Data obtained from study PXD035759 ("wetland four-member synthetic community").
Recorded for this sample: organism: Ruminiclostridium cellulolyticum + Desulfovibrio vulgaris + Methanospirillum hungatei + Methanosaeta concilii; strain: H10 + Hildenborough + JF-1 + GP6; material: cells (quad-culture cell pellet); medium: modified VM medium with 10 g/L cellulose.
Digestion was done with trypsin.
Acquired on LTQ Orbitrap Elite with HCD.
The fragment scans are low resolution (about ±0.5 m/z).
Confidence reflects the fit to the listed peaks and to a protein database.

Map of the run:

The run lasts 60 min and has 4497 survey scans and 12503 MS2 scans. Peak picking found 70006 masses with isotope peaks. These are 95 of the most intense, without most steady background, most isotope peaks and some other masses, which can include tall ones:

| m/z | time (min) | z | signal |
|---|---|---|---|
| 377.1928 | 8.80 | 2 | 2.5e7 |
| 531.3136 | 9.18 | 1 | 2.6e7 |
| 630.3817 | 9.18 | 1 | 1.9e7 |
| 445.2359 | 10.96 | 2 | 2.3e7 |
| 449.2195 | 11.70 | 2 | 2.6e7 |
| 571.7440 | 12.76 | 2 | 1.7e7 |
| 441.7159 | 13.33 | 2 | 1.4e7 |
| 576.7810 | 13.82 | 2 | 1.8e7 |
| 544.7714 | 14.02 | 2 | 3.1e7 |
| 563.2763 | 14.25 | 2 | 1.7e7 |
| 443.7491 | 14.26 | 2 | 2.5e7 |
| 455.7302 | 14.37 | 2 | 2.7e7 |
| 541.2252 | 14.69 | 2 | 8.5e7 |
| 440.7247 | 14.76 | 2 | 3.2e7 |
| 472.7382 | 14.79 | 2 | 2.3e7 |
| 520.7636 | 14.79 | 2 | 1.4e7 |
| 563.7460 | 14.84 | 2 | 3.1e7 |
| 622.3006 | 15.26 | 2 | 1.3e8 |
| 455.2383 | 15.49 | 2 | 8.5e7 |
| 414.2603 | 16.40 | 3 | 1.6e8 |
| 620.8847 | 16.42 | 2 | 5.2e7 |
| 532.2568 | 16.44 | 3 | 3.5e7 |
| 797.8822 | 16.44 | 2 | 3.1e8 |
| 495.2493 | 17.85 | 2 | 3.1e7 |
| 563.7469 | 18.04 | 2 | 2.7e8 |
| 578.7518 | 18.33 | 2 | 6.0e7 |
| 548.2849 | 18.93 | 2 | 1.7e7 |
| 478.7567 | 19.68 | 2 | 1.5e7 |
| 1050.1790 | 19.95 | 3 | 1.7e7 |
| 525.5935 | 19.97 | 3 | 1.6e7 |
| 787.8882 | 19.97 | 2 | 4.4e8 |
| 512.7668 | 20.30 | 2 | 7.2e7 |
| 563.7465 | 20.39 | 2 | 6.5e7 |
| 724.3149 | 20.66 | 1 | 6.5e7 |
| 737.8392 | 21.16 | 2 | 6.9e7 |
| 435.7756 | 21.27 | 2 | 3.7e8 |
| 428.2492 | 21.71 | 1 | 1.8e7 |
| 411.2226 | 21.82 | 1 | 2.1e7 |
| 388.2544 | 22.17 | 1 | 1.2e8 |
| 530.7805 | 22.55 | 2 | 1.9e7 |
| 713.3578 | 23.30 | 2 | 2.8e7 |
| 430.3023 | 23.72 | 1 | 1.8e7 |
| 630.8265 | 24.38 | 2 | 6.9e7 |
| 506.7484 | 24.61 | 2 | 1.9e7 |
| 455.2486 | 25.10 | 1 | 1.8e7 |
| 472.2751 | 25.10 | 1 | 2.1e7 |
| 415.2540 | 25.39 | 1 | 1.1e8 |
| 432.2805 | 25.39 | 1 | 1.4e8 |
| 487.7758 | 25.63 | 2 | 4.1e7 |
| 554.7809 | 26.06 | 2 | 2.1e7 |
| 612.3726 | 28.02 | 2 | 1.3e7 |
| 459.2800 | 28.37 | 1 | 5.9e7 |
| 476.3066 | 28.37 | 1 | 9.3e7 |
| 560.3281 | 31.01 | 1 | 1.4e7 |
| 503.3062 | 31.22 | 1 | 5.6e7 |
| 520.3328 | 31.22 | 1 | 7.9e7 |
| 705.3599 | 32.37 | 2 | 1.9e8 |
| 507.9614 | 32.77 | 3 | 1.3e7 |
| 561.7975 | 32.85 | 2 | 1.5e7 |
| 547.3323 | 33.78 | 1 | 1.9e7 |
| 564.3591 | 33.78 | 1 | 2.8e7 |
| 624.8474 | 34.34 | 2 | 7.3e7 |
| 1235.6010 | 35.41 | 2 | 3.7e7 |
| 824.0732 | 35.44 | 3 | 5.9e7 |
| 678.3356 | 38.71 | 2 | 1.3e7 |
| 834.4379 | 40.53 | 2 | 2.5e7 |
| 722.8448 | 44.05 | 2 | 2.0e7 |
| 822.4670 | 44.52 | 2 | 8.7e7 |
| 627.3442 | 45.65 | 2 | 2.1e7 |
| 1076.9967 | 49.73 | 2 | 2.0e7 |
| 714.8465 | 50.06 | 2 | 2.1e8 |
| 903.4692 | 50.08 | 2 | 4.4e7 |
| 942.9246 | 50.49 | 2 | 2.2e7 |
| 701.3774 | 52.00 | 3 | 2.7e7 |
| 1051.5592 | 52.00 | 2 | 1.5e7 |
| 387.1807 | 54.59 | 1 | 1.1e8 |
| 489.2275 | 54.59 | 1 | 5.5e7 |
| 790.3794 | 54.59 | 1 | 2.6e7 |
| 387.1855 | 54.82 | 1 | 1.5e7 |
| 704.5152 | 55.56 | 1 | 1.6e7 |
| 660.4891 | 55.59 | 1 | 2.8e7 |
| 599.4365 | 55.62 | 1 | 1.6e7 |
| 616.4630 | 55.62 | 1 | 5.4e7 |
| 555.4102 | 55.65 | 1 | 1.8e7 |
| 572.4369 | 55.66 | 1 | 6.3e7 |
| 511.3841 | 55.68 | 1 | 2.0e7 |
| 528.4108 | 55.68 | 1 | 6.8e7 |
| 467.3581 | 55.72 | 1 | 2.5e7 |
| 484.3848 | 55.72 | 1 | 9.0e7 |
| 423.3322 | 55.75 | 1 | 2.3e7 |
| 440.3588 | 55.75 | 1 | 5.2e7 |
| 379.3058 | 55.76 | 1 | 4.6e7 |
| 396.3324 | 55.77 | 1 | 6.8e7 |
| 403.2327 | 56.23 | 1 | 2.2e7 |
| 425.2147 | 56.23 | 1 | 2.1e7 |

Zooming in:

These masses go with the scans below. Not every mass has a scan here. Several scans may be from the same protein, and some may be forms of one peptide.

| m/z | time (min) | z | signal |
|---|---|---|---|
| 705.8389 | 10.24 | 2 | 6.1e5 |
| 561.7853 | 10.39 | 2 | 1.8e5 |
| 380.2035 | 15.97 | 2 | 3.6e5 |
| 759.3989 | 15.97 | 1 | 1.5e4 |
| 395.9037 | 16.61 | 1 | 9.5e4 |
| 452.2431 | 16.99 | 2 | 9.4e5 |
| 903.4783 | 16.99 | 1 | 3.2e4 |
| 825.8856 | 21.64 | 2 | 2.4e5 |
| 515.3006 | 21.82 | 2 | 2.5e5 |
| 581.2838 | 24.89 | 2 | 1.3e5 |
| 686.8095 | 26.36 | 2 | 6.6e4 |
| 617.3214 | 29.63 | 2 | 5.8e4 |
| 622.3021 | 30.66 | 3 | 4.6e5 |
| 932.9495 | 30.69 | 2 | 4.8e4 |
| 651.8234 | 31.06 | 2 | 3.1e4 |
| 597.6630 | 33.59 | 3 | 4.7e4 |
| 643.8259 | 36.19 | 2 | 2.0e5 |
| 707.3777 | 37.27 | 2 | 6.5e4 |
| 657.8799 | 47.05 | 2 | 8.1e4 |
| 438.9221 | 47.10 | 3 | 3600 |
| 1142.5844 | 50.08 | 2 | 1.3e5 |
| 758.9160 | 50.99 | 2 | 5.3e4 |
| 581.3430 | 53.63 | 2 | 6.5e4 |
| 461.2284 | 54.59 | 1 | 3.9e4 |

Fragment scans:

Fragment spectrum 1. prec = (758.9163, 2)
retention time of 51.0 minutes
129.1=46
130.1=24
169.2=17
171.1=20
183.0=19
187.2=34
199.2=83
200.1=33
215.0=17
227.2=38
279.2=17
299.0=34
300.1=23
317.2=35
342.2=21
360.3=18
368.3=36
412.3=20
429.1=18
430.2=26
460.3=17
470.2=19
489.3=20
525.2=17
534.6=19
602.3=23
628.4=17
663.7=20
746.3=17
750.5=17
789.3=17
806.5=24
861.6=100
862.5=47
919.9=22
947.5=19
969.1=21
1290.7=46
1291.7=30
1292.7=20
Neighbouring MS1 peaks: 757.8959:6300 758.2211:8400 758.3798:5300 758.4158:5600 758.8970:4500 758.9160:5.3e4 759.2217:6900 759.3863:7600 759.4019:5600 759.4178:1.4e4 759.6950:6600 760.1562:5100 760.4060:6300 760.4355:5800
Best hit: ILSNDLPFDEILK (high)
Peak annotations:
y1-18: 129.1
a2: 199.2
b2: 227.2
b5-18: 525.2
y10^2+: 602.3
a6: 628.4
y7: 861.6
y7 M+1: 862.5
y11: 1290.7
y11 M+1: 1291.7

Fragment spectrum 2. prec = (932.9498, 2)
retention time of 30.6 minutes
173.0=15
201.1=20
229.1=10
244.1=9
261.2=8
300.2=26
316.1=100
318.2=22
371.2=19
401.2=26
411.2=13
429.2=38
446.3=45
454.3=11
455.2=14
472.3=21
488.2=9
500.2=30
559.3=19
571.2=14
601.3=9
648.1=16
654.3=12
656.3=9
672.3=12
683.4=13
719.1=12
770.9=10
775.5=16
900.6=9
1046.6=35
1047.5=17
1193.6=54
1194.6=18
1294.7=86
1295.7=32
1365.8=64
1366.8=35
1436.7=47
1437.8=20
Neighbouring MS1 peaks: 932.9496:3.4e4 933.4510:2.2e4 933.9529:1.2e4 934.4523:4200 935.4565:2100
Best hit: AEDLAATFDENEIKGNK (very high)
Peak annotations:
a2: 173.0
b2: 201.1
y2-17: 244.1
y2: 261.2
y3-18: 300.2
b3: 316.1
y3: 318.2
a4: 401.2
b4-18: 411.2
b4: 429.2
y4: 446.3
a5: 472.3
b5: 500.2
y5: 559.3
b6: 571.2
y11^2+: 648.1
b7-18: 654.3
b7: 672.3
y12^2+: 683.4
y13^2+: 719.1
y14^2+: 775.5
y9: 1046.6
y9 M+1: 1047.5
y10: 1193.6
y10 M+1: 1194.6
y11: 1294.7
y11 M+1: 1295.7
y12: 1365.8
y12 M+1: 1366.8
y13: 1436.7
y13 M+1: 1437.8

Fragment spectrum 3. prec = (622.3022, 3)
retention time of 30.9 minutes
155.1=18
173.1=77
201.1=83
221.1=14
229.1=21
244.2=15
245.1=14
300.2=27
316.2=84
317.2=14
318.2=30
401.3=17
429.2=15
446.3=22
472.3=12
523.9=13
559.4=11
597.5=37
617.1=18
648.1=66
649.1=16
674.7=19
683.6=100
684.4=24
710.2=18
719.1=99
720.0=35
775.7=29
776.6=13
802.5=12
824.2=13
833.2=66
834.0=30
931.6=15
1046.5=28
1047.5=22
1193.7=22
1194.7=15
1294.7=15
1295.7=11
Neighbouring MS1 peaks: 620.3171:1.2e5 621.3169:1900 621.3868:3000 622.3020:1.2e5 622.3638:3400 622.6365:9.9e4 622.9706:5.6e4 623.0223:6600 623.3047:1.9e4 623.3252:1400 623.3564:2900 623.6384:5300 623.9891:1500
Same neutral mass as scan 2, at another charge and at about the same time. The peaks in common include that scan's y5, y9, y10, y11, y11^2+, y12^2+, y13^2+ and y14^2+.
Best hit: AEDLAATFDENEIKGNK (very high)
Peak annotations:
a2: 173.1
b2: 201.1
y2-17: 244.2
y3-18: 300.2
b3: 316.2
y3: 318.2
a4 or b8-18^2+: 401.3
b4: 429.2
y4: 446.3
a5: 472.3
y9^2+: 523.9
y5: 559.4
y10^2+: 597.5
y11^2+: 648.1
y12^2+: 683.6
b13^2+ or y13-18^2+: 710.2
y13^2+: 719.1
y14^2+: 775.7
y7: 802.5
y15^2+: 833.2
y8: 931.6
y9: 1046.5
y9 M+1: 1047.5
y10: 1193.7
y10 M+1: 1194.7
y11: 1294.7
y11 M+1: 1295.7

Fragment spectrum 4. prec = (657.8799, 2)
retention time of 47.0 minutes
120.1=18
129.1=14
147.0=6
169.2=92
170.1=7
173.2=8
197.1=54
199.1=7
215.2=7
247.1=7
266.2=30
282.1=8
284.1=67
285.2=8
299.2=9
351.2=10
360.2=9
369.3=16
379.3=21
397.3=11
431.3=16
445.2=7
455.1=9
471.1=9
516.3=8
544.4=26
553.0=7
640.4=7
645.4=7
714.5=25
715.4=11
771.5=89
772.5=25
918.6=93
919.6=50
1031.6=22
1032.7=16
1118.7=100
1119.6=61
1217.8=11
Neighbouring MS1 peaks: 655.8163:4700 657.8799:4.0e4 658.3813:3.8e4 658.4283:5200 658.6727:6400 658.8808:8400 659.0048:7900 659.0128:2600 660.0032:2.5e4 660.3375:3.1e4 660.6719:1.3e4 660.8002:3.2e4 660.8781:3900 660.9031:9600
Best hit: PVSIFGGIIAANR (very high)
Peak annotations:
F immonium: 120.1
a2: 169.2
b2: 197.1
b3-18: 266.2
b3: 284.1
y3: 360.2
a4: 369.3
b4-18: 379.3
b4: 397.3
y4: 431.3
y5 or b5: 544.4
y7: 714.5
y7 M+1: 715.4
y8: 771.5
y8 M+1: 772.5
y9: 918.6
y9 M+1: 919.6
y10: 1031.6
y10 M+1: 1032.7
y11: 1118.7
y11 M+1: 1119.6
y12: 1217.8

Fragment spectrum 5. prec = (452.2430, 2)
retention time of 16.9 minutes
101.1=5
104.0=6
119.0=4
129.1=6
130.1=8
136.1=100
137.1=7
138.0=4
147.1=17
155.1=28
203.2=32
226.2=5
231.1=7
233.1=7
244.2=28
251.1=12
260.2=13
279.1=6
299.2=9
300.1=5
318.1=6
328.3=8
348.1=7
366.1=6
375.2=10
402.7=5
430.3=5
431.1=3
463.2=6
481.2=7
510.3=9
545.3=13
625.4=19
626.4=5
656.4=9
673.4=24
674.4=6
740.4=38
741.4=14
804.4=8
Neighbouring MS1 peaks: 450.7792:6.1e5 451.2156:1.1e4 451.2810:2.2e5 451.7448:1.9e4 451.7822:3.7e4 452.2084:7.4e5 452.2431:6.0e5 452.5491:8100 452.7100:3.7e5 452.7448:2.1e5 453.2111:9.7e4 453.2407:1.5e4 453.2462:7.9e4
Best hit: VMQAVMPK (very high)
Peak annotations:
M immonium: 104.0
y1-18: 129.1
y1-17: 130.1
y1: 147.1
a2: 203.2
y2-18: 226.2
b2: 231.1
y2: 244.2
y3: 375.2
y7^2+: 402.7
b4: 430.3
y5: 545.3
y6-17: 656.4
y6: 673.4
y6 M+1: 674.4
b7-17: 740.4
b7-17 M+1: 741.4
y7: 804.4

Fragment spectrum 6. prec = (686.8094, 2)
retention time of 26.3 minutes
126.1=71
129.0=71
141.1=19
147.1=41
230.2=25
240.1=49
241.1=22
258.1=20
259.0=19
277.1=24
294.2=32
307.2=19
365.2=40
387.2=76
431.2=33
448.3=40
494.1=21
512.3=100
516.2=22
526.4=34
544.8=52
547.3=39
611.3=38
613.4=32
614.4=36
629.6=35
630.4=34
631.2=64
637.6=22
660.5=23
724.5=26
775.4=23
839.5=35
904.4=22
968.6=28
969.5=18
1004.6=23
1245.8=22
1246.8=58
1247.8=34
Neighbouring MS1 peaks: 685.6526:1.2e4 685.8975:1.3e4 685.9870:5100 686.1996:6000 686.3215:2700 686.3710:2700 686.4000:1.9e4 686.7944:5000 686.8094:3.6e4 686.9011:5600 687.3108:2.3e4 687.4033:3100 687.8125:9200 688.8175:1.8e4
Best hit: EQM(ox)EDLVFAM(ox)K (very high)
Peak annotations:
y1: 147.1
a2: 230.2
b2-18: 240.1
b2: 258.1
y2-17: 277.1
y2: 294.2
y3: 365.2
b3-18: 387.2
y4: 512.3
b4-18: 516.2
y5: 611.3
b5-18: 631.2
y6: 724.5
y7: 839.5
y8: 968.6
y8 M+1: 969.5

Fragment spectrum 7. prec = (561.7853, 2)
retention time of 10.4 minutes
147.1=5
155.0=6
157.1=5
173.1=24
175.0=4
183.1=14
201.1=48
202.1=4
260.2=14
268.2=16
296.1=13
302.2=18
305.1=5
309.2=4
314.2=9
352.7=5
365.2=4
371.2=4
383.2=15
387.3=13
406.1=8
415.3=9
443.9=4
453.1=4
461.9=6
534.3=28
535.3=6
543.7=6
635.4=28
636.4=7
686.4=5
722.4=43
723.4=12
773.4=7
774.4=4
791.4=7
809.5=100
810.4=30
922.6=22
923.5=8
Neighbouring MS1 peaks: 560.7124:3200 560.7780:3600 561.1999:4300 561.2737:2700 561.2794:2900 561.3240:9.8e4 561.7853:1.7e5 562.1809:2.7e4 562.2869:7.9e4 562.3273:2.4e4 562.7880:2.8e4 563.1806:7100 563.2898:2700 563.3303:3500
Best hit: EAISSTGATSAK (very high)
Peak annotations:
y1: 147.1
a2: 173.1
b2-18: 183.1
b2: 201.1
b3-18: 296.1
y3: 305.1
y7-18^2+: 309.2
b3: 314.2
b4-18: 383.2
y4: 406.1
y10^2+: 461.9
y6: 534.3
y6 M+1: 535.3
y7: 635.4
y7 M+1: 636.4
y8: 722.4
y8 M+1: 723.4
y9-18: 791.4
y9: 809.5
y9 M+1: 810.4
y10: 922.6
y10 M+1: 923.5

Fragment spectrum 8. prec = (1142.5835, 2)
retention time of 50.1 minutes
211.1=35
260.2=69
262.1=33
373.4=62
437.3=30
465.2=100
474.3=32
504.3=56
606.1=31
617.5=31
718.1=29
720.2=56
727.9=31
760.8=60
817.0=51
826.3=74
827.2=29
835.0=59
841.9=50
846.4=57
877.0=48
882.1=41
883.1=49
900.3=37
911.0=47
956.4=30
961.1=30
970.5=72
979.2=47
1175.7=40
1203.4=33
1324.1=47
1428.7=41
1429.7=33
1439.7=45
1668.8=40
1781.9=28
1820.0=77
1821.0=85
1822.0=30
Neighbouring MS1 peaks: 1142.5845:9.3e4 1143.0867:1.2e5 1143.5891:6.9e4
Best hit: unidentified

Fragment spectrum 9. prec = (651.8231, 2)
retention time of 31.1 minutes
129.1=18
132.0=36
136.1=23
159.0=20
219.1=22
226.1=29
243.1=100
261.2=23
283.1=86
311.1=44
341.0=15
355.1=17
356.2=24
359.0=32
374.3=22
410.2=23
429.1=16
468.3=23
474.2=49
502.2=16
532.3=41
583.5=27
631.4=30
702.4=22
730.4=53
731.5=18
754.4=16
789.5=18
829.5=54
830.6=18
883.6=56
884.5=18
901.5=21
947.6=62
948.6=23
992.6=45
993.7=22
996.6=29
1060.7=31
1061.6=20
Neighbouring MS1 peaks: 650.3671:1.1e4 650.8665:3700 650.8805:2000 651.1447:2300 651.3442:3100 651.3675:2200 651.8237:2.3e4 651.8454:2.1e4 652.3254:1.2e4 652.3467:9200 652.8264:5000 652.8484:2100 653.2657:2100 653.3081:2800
Best hit: M(ox)YYVVEQLGGK (very high)
Peak annotations:
y1-18: 129.1
Y immonium: 136.1
y3-18: 243.1
y3: 261.2
a2: 283.1
b2: 311.1
y4-18: 356.2
y4: 374.3
b3: 474.2
y5: 502.2
y6: 631.4
y7: 730.4
y7 M+1: 731.5
y8: 829.5
y8 M+1: 830.6
y9: 992.6
y9 M+1: 993.7

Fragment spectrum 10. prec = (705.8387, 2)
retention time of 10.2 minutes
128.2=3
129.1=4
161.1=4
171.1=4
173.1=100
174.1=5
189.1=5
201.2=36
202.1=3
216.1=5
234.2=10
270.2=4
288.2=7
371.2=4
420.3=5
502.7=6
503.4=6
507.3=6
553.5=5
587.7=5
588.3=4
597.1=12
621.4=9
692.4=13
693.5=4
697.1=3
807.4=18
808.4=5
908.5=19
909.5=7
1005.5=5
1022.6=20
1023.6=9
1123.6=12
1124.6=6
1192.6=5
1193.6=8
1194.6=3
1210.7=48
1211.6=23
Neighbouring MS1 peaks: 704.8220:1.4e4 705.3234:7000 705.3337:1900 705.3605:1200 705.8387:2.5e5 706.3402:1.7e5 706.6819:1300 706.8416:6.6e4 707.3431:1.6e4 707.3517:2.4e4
Best hit: TVSTNTDANSSVSK (very high)
Peak annotations:
y1-18: 129.1
a2: 173.1
b2: 201.2
y2-18: 216.1
y2: 234.2
b3-18: 270.2
b3: 288.2
b4-18: 371.2
y4: 420.3
b5: 503.4
y5: 507.3
y12-18^2+: 597.1
y6: 621.4
y7: 692.4
y7 M+1: 693.5
p-18^2+: 697.1
y8: 807.4
y8 M+1: 808.4
y9: 908.5
y9 M+1: 909.5
y10-17: 1005.5
y10: 1022.6
y10 M+1: 1023.6
y11: 1123.6
y11 M+1: 1124.6
y12-18: 1192.6
y12-17: 1193.6
y12-17 M+1: 1194.6
y12: 1210.7
y12 M+1: 1211.6

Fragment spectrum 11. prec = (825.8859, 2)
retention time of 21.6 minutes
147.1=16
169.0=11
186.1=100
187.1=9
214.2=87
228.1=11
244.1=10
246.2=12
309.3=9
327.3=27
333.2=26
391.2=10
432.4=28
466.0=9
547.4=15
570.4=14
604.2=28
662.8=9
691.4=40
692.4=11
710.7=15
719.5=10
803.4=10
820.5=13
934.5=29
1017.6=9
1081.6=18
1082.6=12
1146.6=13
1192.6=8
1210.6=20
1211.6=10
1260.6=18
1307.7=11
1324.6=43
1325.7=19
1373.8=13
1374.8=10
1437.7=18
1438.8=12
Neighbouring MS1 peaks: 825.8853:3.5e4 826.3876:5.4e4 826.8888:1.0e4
Best hit: NVLNEM(ox)NESGDVSVK (very high)
Peak annotations:
y1: 147.1
a2: 186.1
b2: 214.2
y2: 246.2
b3-18: 309.3
b3: 327.3
y3: 333.2
y4: 432.4
y5: 547.4
b5: 570.4
y6: 604.2
y12^2+: 662.8
y7: 691.4
y7 M+1: 692.4
y13^2+: 719.5
y8-17 or a7: 803.4
y8: 820.5
y9: 934.5
y10: 1081.6
y10 M+1: 1082.6
y11-18: 1192.6
y11: 1210.6
y11 M+1: 1211.6
y12: 1324.6
y12 M+1: 1325.7
y13: 1437.7
y13 M+1: 1438.8

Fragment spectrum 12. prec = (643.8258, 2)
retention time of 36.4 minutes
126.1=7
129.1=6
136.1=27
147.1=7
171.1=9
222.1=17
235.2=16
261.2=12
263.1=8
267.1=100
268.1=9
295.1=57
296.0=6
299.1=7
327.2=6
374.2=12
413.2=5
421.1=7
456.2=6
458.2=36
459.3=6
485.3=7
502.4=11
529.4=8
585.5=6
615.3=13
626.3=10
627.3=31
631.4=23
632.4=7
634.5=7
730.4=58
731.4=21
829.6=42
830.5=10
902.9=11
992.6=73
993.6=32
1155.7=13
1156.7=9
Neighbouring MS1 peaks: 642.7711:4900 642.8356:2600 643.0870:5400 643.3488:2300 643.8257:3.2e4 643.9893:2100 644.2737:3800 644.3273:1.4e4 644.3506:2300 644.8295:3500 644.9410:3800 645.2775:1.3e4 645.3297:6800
Compared with scan 9, this peptide measures about 15.99 Da lighter. The peaks in common include scan 9's y3, y4, y5, y6, y7, y8 and y9. Moved by the same mass: that scan's b2 to 295.1, b3 to 458.2.
Best hit: MYYVVEQLGGK (very high)
Peak annotations:
y1-18: 129.1
Y immonium: 136.1
y1: 147.1
y3: 261.2
a2: 267.1
b2: 295.1
y4: 374.2
b3: 458.2
b3 M+1: 459.3
y5-17: 485.3
y5: 502.4
a4: 529.4
y6: 631.4
y6 M+1: 632.4
y7: 730.4
y7 M+1: 731.4
y8: 829.6
y8 M+1: 830.5
y9: 992.6
y9 M+1: 993.6
y10: 1155.7
y10 M+1: 1156.7

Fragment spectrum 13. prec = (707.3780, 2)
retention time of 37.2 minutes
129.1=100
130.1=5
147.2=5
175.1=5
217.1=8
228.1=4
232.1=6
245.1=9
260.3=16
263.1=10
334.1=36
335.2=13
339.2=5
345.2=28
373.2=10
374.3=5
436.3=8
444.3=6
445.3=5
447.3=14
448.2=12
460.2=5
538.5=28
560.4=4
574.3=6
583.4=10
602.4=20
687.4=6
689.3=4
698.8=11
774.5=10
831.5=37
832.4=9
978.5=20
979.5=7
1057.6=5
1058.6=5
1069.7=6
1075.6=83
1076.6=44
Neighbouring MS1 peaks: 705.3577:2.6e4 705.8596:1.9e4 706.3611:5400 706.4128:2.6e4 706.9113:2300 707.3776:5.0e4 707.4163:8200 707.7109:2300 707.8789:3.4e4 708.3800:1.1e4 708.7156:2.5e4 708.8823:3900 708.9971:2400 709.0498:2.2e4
Best hit: (pyro)-QVKPFGSINDIGR (very high)
Peak annotations:
y1: 175.1
y2: 232.1
b3: 339.2
y3: 345.2
b4: 436.3
y4: 460.2
y10^2+: 538.5
y5: 574.3
b5: 583.4
y11^2+: 602.4
y6: 687.4
y7: 774.5
y8: 831.5
y8 M+1: 832.4
y9: 978.5
y9 M+1: 979.5
y10-18: 1057.6
y10-17: 1058.6
b10: 1069.7
y10: 1075.6
y10 M+1: 1076.6

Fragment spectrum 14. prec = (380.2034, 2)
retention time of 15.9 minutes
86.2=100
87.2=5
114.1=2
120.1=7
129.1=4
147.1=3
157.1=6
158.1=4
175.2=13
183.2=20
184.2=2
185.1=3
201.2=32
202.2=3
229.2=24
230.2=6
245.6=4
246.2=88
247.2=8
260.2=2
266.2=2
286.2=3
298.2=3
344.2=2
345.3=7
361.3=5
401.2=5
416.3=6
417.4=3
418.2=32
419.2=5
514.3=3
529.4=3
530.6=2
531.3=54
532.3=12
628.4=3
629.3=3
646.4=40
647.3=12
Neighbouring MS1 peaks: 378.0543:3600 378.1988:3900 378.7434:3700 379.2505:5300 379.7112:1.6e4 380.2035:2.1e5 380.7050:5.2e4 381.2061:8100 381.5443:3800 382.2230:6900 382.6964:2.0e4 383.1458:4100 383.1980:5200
Best hit: LDIGDAR (very high)
Peak annotations:
y1-18: 157.1
y1: 175.2
a2: 201.2
b2: 229.2
y2: 246.2
y5^2+: 266.2
y3-17: 344.2
y3: 361.3
y4-17: 401.2
y4: 418.2
y4 M+1: 419.2
y5: 531.3
y5 M+1: 532.3
y6-18: 628.4
y6: 646.4
y6 M+1: 647.3

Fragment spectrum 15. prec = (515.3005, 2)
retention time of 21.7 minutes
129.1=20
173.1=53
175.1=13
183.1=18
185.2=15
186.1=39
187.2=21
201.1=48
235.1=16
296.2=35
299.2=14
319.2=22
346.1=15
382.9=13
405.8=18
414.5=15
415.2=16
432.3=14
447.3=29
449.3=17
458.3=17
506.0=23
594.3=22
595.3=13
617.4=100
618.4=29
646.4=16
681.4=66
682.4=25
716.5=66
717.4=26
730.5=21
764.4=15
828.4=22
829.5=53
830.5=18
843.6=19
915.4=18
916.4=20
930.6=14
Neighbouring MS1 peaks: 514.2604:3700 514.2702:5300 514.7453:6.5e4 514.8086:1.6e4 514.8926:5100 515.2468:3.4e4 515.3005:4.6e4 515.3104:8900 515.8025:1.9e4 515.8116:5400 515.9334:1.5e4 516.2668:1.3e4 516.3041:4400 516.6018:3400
Best hit: VTIVGQIDGK (very high)
Peak annotations:
y1-18: 129.1
a2: 173.1
b2-18: 183.1
y2-18: 186.1
b2: 201.1
b3-18: 296.2
y3: 319.2
y4-17 or y8^2+: 415.2
y4: 432.3
y6: 617.4
y6 M+1: 618.4
y7: 716.5
y7 M+1: 717.4
y8: 829.5
y8 M+1: 830.5
y9: 930.6

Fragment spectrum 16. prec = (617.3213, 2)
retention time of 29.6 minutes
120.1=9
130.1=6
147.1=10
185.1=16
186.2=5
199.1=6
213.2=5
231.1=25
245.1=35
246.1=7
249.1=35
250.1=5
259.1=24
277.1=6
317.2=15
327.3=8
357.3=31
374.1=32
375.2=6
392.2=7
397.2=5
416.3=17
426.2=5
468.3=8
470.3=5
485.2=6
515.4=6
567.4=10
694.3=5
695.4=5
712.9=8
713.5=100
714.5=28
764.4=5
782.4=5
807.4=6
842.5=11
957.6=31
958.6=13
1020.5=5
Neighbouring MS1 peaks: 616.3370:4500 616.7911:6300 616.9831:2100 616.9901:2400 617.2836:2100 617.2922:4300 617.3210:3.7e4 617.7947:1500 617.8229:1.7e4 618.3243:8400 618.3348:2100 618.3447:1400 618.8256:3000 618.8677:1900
Best hit: EFDEPTVVAVK (very high)
Peak annotations:
F immonium: 120.1
y1-17: 130.1
y1: 147.1
a2: 249.1
b2-18: 259.1
b2: 277.1
y3: 317.2
y7^2+: 357.3
b3-18: 374.1
b3-18 M+1: 375.2
b3: 392.2
y4: 416.3
y9-18^2+: 470.3
y5: 515.4
y7: 713.5
y7 M+1: 714.5
y8: 842.5
y9: 957.6
y9 M+1: 958.6

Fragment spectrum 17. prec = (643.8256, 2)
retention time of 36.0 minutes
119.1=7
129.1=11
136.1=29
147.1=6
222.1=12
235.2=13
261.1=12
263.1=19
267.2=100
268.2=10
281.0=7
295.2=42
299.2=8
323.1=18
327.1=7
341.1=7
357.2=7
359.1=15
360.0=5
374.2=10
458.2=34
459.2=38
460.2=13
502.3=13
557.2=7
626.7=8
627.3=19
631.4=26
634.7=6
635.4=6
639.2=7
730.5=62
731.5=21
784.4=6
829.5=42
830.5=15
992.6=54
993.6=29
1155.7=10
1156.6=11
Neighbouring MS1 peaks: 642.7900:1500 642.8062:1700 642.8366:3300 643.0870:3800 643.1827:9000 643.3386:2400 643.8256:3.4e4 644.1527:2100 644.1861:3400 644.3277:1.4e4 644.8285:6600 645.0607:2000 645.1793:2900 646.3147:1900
The same precursor as scan 12 and at about the same time. Shared peaks include that scan's y3, y4, y5, y6, y7, y8, y9 and y10.
Best hit: MYYVVEQLGGK (very high)
Peak annotations:
y1-18: 129.1
Y immonium: 136.1
y1: 147.1
y3: 261.1
a2: 267.2
b2: 295.2
y4-17: 357.2
y4: 374.2
b3: 458.2
y5: 502.3
b4: 557.2
y6: 631.4
b5-17: 639.2
y7: 730.5
y7 M+1: 731.5
y8: 829.5
y8 M+1: 830.5
y9: 992.6
y9 M+1: 993.6
y10: 1155.7

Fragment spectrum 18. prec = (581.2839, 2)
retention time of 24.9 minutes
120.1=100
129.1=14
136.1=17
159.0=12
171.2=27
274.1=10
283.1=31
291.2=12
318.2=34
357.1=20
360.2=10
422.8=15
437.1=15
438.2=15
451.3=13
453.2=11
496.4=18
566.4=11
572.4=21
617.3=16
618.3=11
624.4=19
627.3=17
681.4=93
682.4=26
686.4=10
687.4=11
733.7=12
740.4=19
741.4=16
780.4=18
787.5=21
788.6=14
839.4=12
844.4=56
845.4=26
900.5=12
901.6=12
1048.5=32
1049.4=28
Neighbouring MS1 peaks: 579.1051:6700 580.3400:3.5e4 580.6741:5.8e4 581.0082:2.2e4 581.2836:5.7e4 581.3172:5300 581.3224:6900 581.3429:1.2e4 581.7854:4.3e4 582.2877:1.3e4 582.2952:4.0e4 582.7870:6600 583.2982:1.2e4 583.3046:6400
Best hit: LGFYGSVM(ox)SGK (very high)
Peak annotations:
F immonium: 120.1
y1-18: 129.1
Y immonium: 136.1
b2: 171.2
y3-17: 274.1
y3: 291.2
b3: 318.2
y8^2+: 422.8
a4: 453.2
y9^2+: 496.4
p-18^2+: 572.4
y6: 624.4
y7: 681.4
y7 M+1: 682.4
y8: 844.4
y8 M+1: 845.4
y10: 1048.5

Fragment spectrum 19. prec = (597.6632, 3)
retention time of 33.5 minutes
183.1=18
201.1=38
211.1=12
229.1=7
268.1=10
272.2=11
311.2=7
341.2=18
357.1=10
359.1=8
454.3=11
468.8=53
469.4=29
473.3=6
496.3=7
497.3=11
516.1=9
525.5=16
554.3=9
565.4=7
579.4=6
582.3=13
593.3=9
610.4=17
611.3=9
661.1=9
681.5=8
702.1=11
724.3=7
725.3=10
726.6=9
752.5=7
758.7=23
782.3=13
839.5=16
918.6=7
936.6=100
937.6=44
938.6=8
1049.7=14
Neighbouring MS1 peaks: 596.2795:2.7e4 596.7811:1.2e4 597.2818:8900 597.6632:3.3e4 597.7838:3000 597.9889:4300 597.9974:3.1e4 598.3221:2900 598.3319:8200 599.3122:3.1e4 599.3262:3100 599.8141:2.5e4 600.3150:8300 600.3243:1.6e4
Best hit: EVGANTGLLPSAVQLHGK (very high)
Peak annotations:
a2: 201.1
b2-18: 211.1
b2: 229.1
b3-18: 268.1
y3: 341.2
b4: 357.1
y4: 454.3
y9^2+: 468.8
y10^2+: 525.5
b6-18: 554.3
y5-17: 565.4
y5: 582.3
y12^2+: 610.4
y13^2+: 661.1
y6: 681.5
b8-18: 724.3
y7: 752.5
y16^2+: 782.3
y8: 839.5
y9-18: 918.6
y9: 936.6
y9 M+1: 937.6
y10: 1049.7

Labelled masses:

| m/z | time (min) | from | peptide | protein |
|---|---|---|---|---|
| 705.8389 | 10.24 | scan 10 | TVSTNTDANSSVSK | Nucleic acid binding OB-fold tRNA/helicase-type (B8I8Y3) |
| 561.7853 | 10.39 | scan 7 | EAISSTGATSAK | GatB/Yqey domain protein (B8I405) |
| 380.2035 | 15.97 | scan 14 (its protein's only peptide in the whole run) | LDIGDAR | Hydrogenase expression/formation protein HypE (B8I6F5) (rests on one peptide) |
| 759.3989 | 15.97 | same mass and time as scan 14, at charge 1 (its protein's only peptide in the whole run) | LDIGDAR | Hydrogenase expression/formation protein HypE (B8I6F5) (rests on one peptide) |
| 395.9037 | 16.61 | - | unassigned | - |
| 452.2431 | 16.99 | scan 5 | VMQAVMPK | GatB/Yqey domain protein (B8I405) |
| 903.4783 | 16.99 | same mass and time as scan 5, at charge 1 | VMQAVMPK | GatB/Yqey domain protein (B8I405) |
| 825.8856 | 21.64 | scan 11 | NVLNEM(ox)NESGDVSVK | purH |
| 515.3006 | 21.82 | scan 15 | VTIVGQIDGK | Nucleic acid binding OB-fold tRNA/helicase-type (B8I8Y3) |
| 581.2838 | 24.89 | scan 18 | LGFYGSVM(ox)SGK | Carbohydrate-binding, CenC-like protein (B8I8M0) |
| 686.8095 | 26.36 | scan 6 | EQM(ox)EDLVFAM(ox)K | purH |
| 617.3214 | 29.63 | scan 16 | EFDEPTVVAVK | purH |
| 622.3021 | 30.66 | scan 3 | AEDLAATFDENEIKGNK | Nucleic acid binding OB-fold tRNA/helicase-type (B8I8Y3) |
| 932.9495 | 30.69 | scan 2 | AEDLAATFDENEIKGNK | Nucleic acid binding OB-fold tRNA/helicase-type (B8I8Y3) |
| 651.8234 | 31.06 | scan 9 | M(ox)YYVVEQLGGK | Carbohydrate-binding, CenC-like protein (B8I8M0) |
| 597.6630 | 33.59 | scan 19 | EVGANTGLLPSAVQLHGK | purH |
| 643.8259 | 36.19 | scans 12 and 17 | MYYVVEQLGGK | Carbohydrate-binding, CenC-like protein (B8I8M0) |
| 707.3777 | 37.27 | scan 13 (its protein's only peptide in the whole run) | (pyro)-QVKPFGSINDIGR | map (rests on one peptide) |
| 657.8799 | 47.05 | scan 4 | PVSIFGGIIAANR | purH |
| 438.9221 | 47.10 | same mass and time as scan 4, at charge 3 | PVSIFGGIIAANR | purH |
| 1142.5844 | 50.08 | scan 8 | unassigned | - |
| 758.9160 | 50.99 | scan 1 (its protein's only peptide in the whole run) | ILSNDLPFDEILK | AAA ATPase central domain protein (B8I225) (rests on one peptide) |
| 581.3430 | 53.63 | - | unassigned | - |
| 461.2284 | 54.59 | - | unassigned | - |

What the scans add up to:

- Scans 2, 3, 10 and 15: 3 peptides of Nucleic acid binding OB-fold tRNA/helicase-type (Ccel_3023, B8I8Y3). These scans cover residues 38-51, 66-82 and 142-151 of its 163 residues.
- Scans 4, 6, 11, 16 and 19: 5 peptides of Bifunctional purine biosynthesis protein PurH (purH, B8I490). These scans cover residues 152-166, 228-245, 264-274, 299-311 and 400-410 of its 514 residues.
- Scans 5 and 7: 2 peptides of GatB/Yqey domain protein (Ccel_2093, B8I405). These scans cover residues 105-116 and 121-128 of its 147 residues.
- Scans 9, 12, 17 and 18: 2 peptides of Carbohydrate-binding, CenC-like protein (Ccel_0881, B8I8M0). These scans cover residues 171-181 and 313-323 of its 433 residues.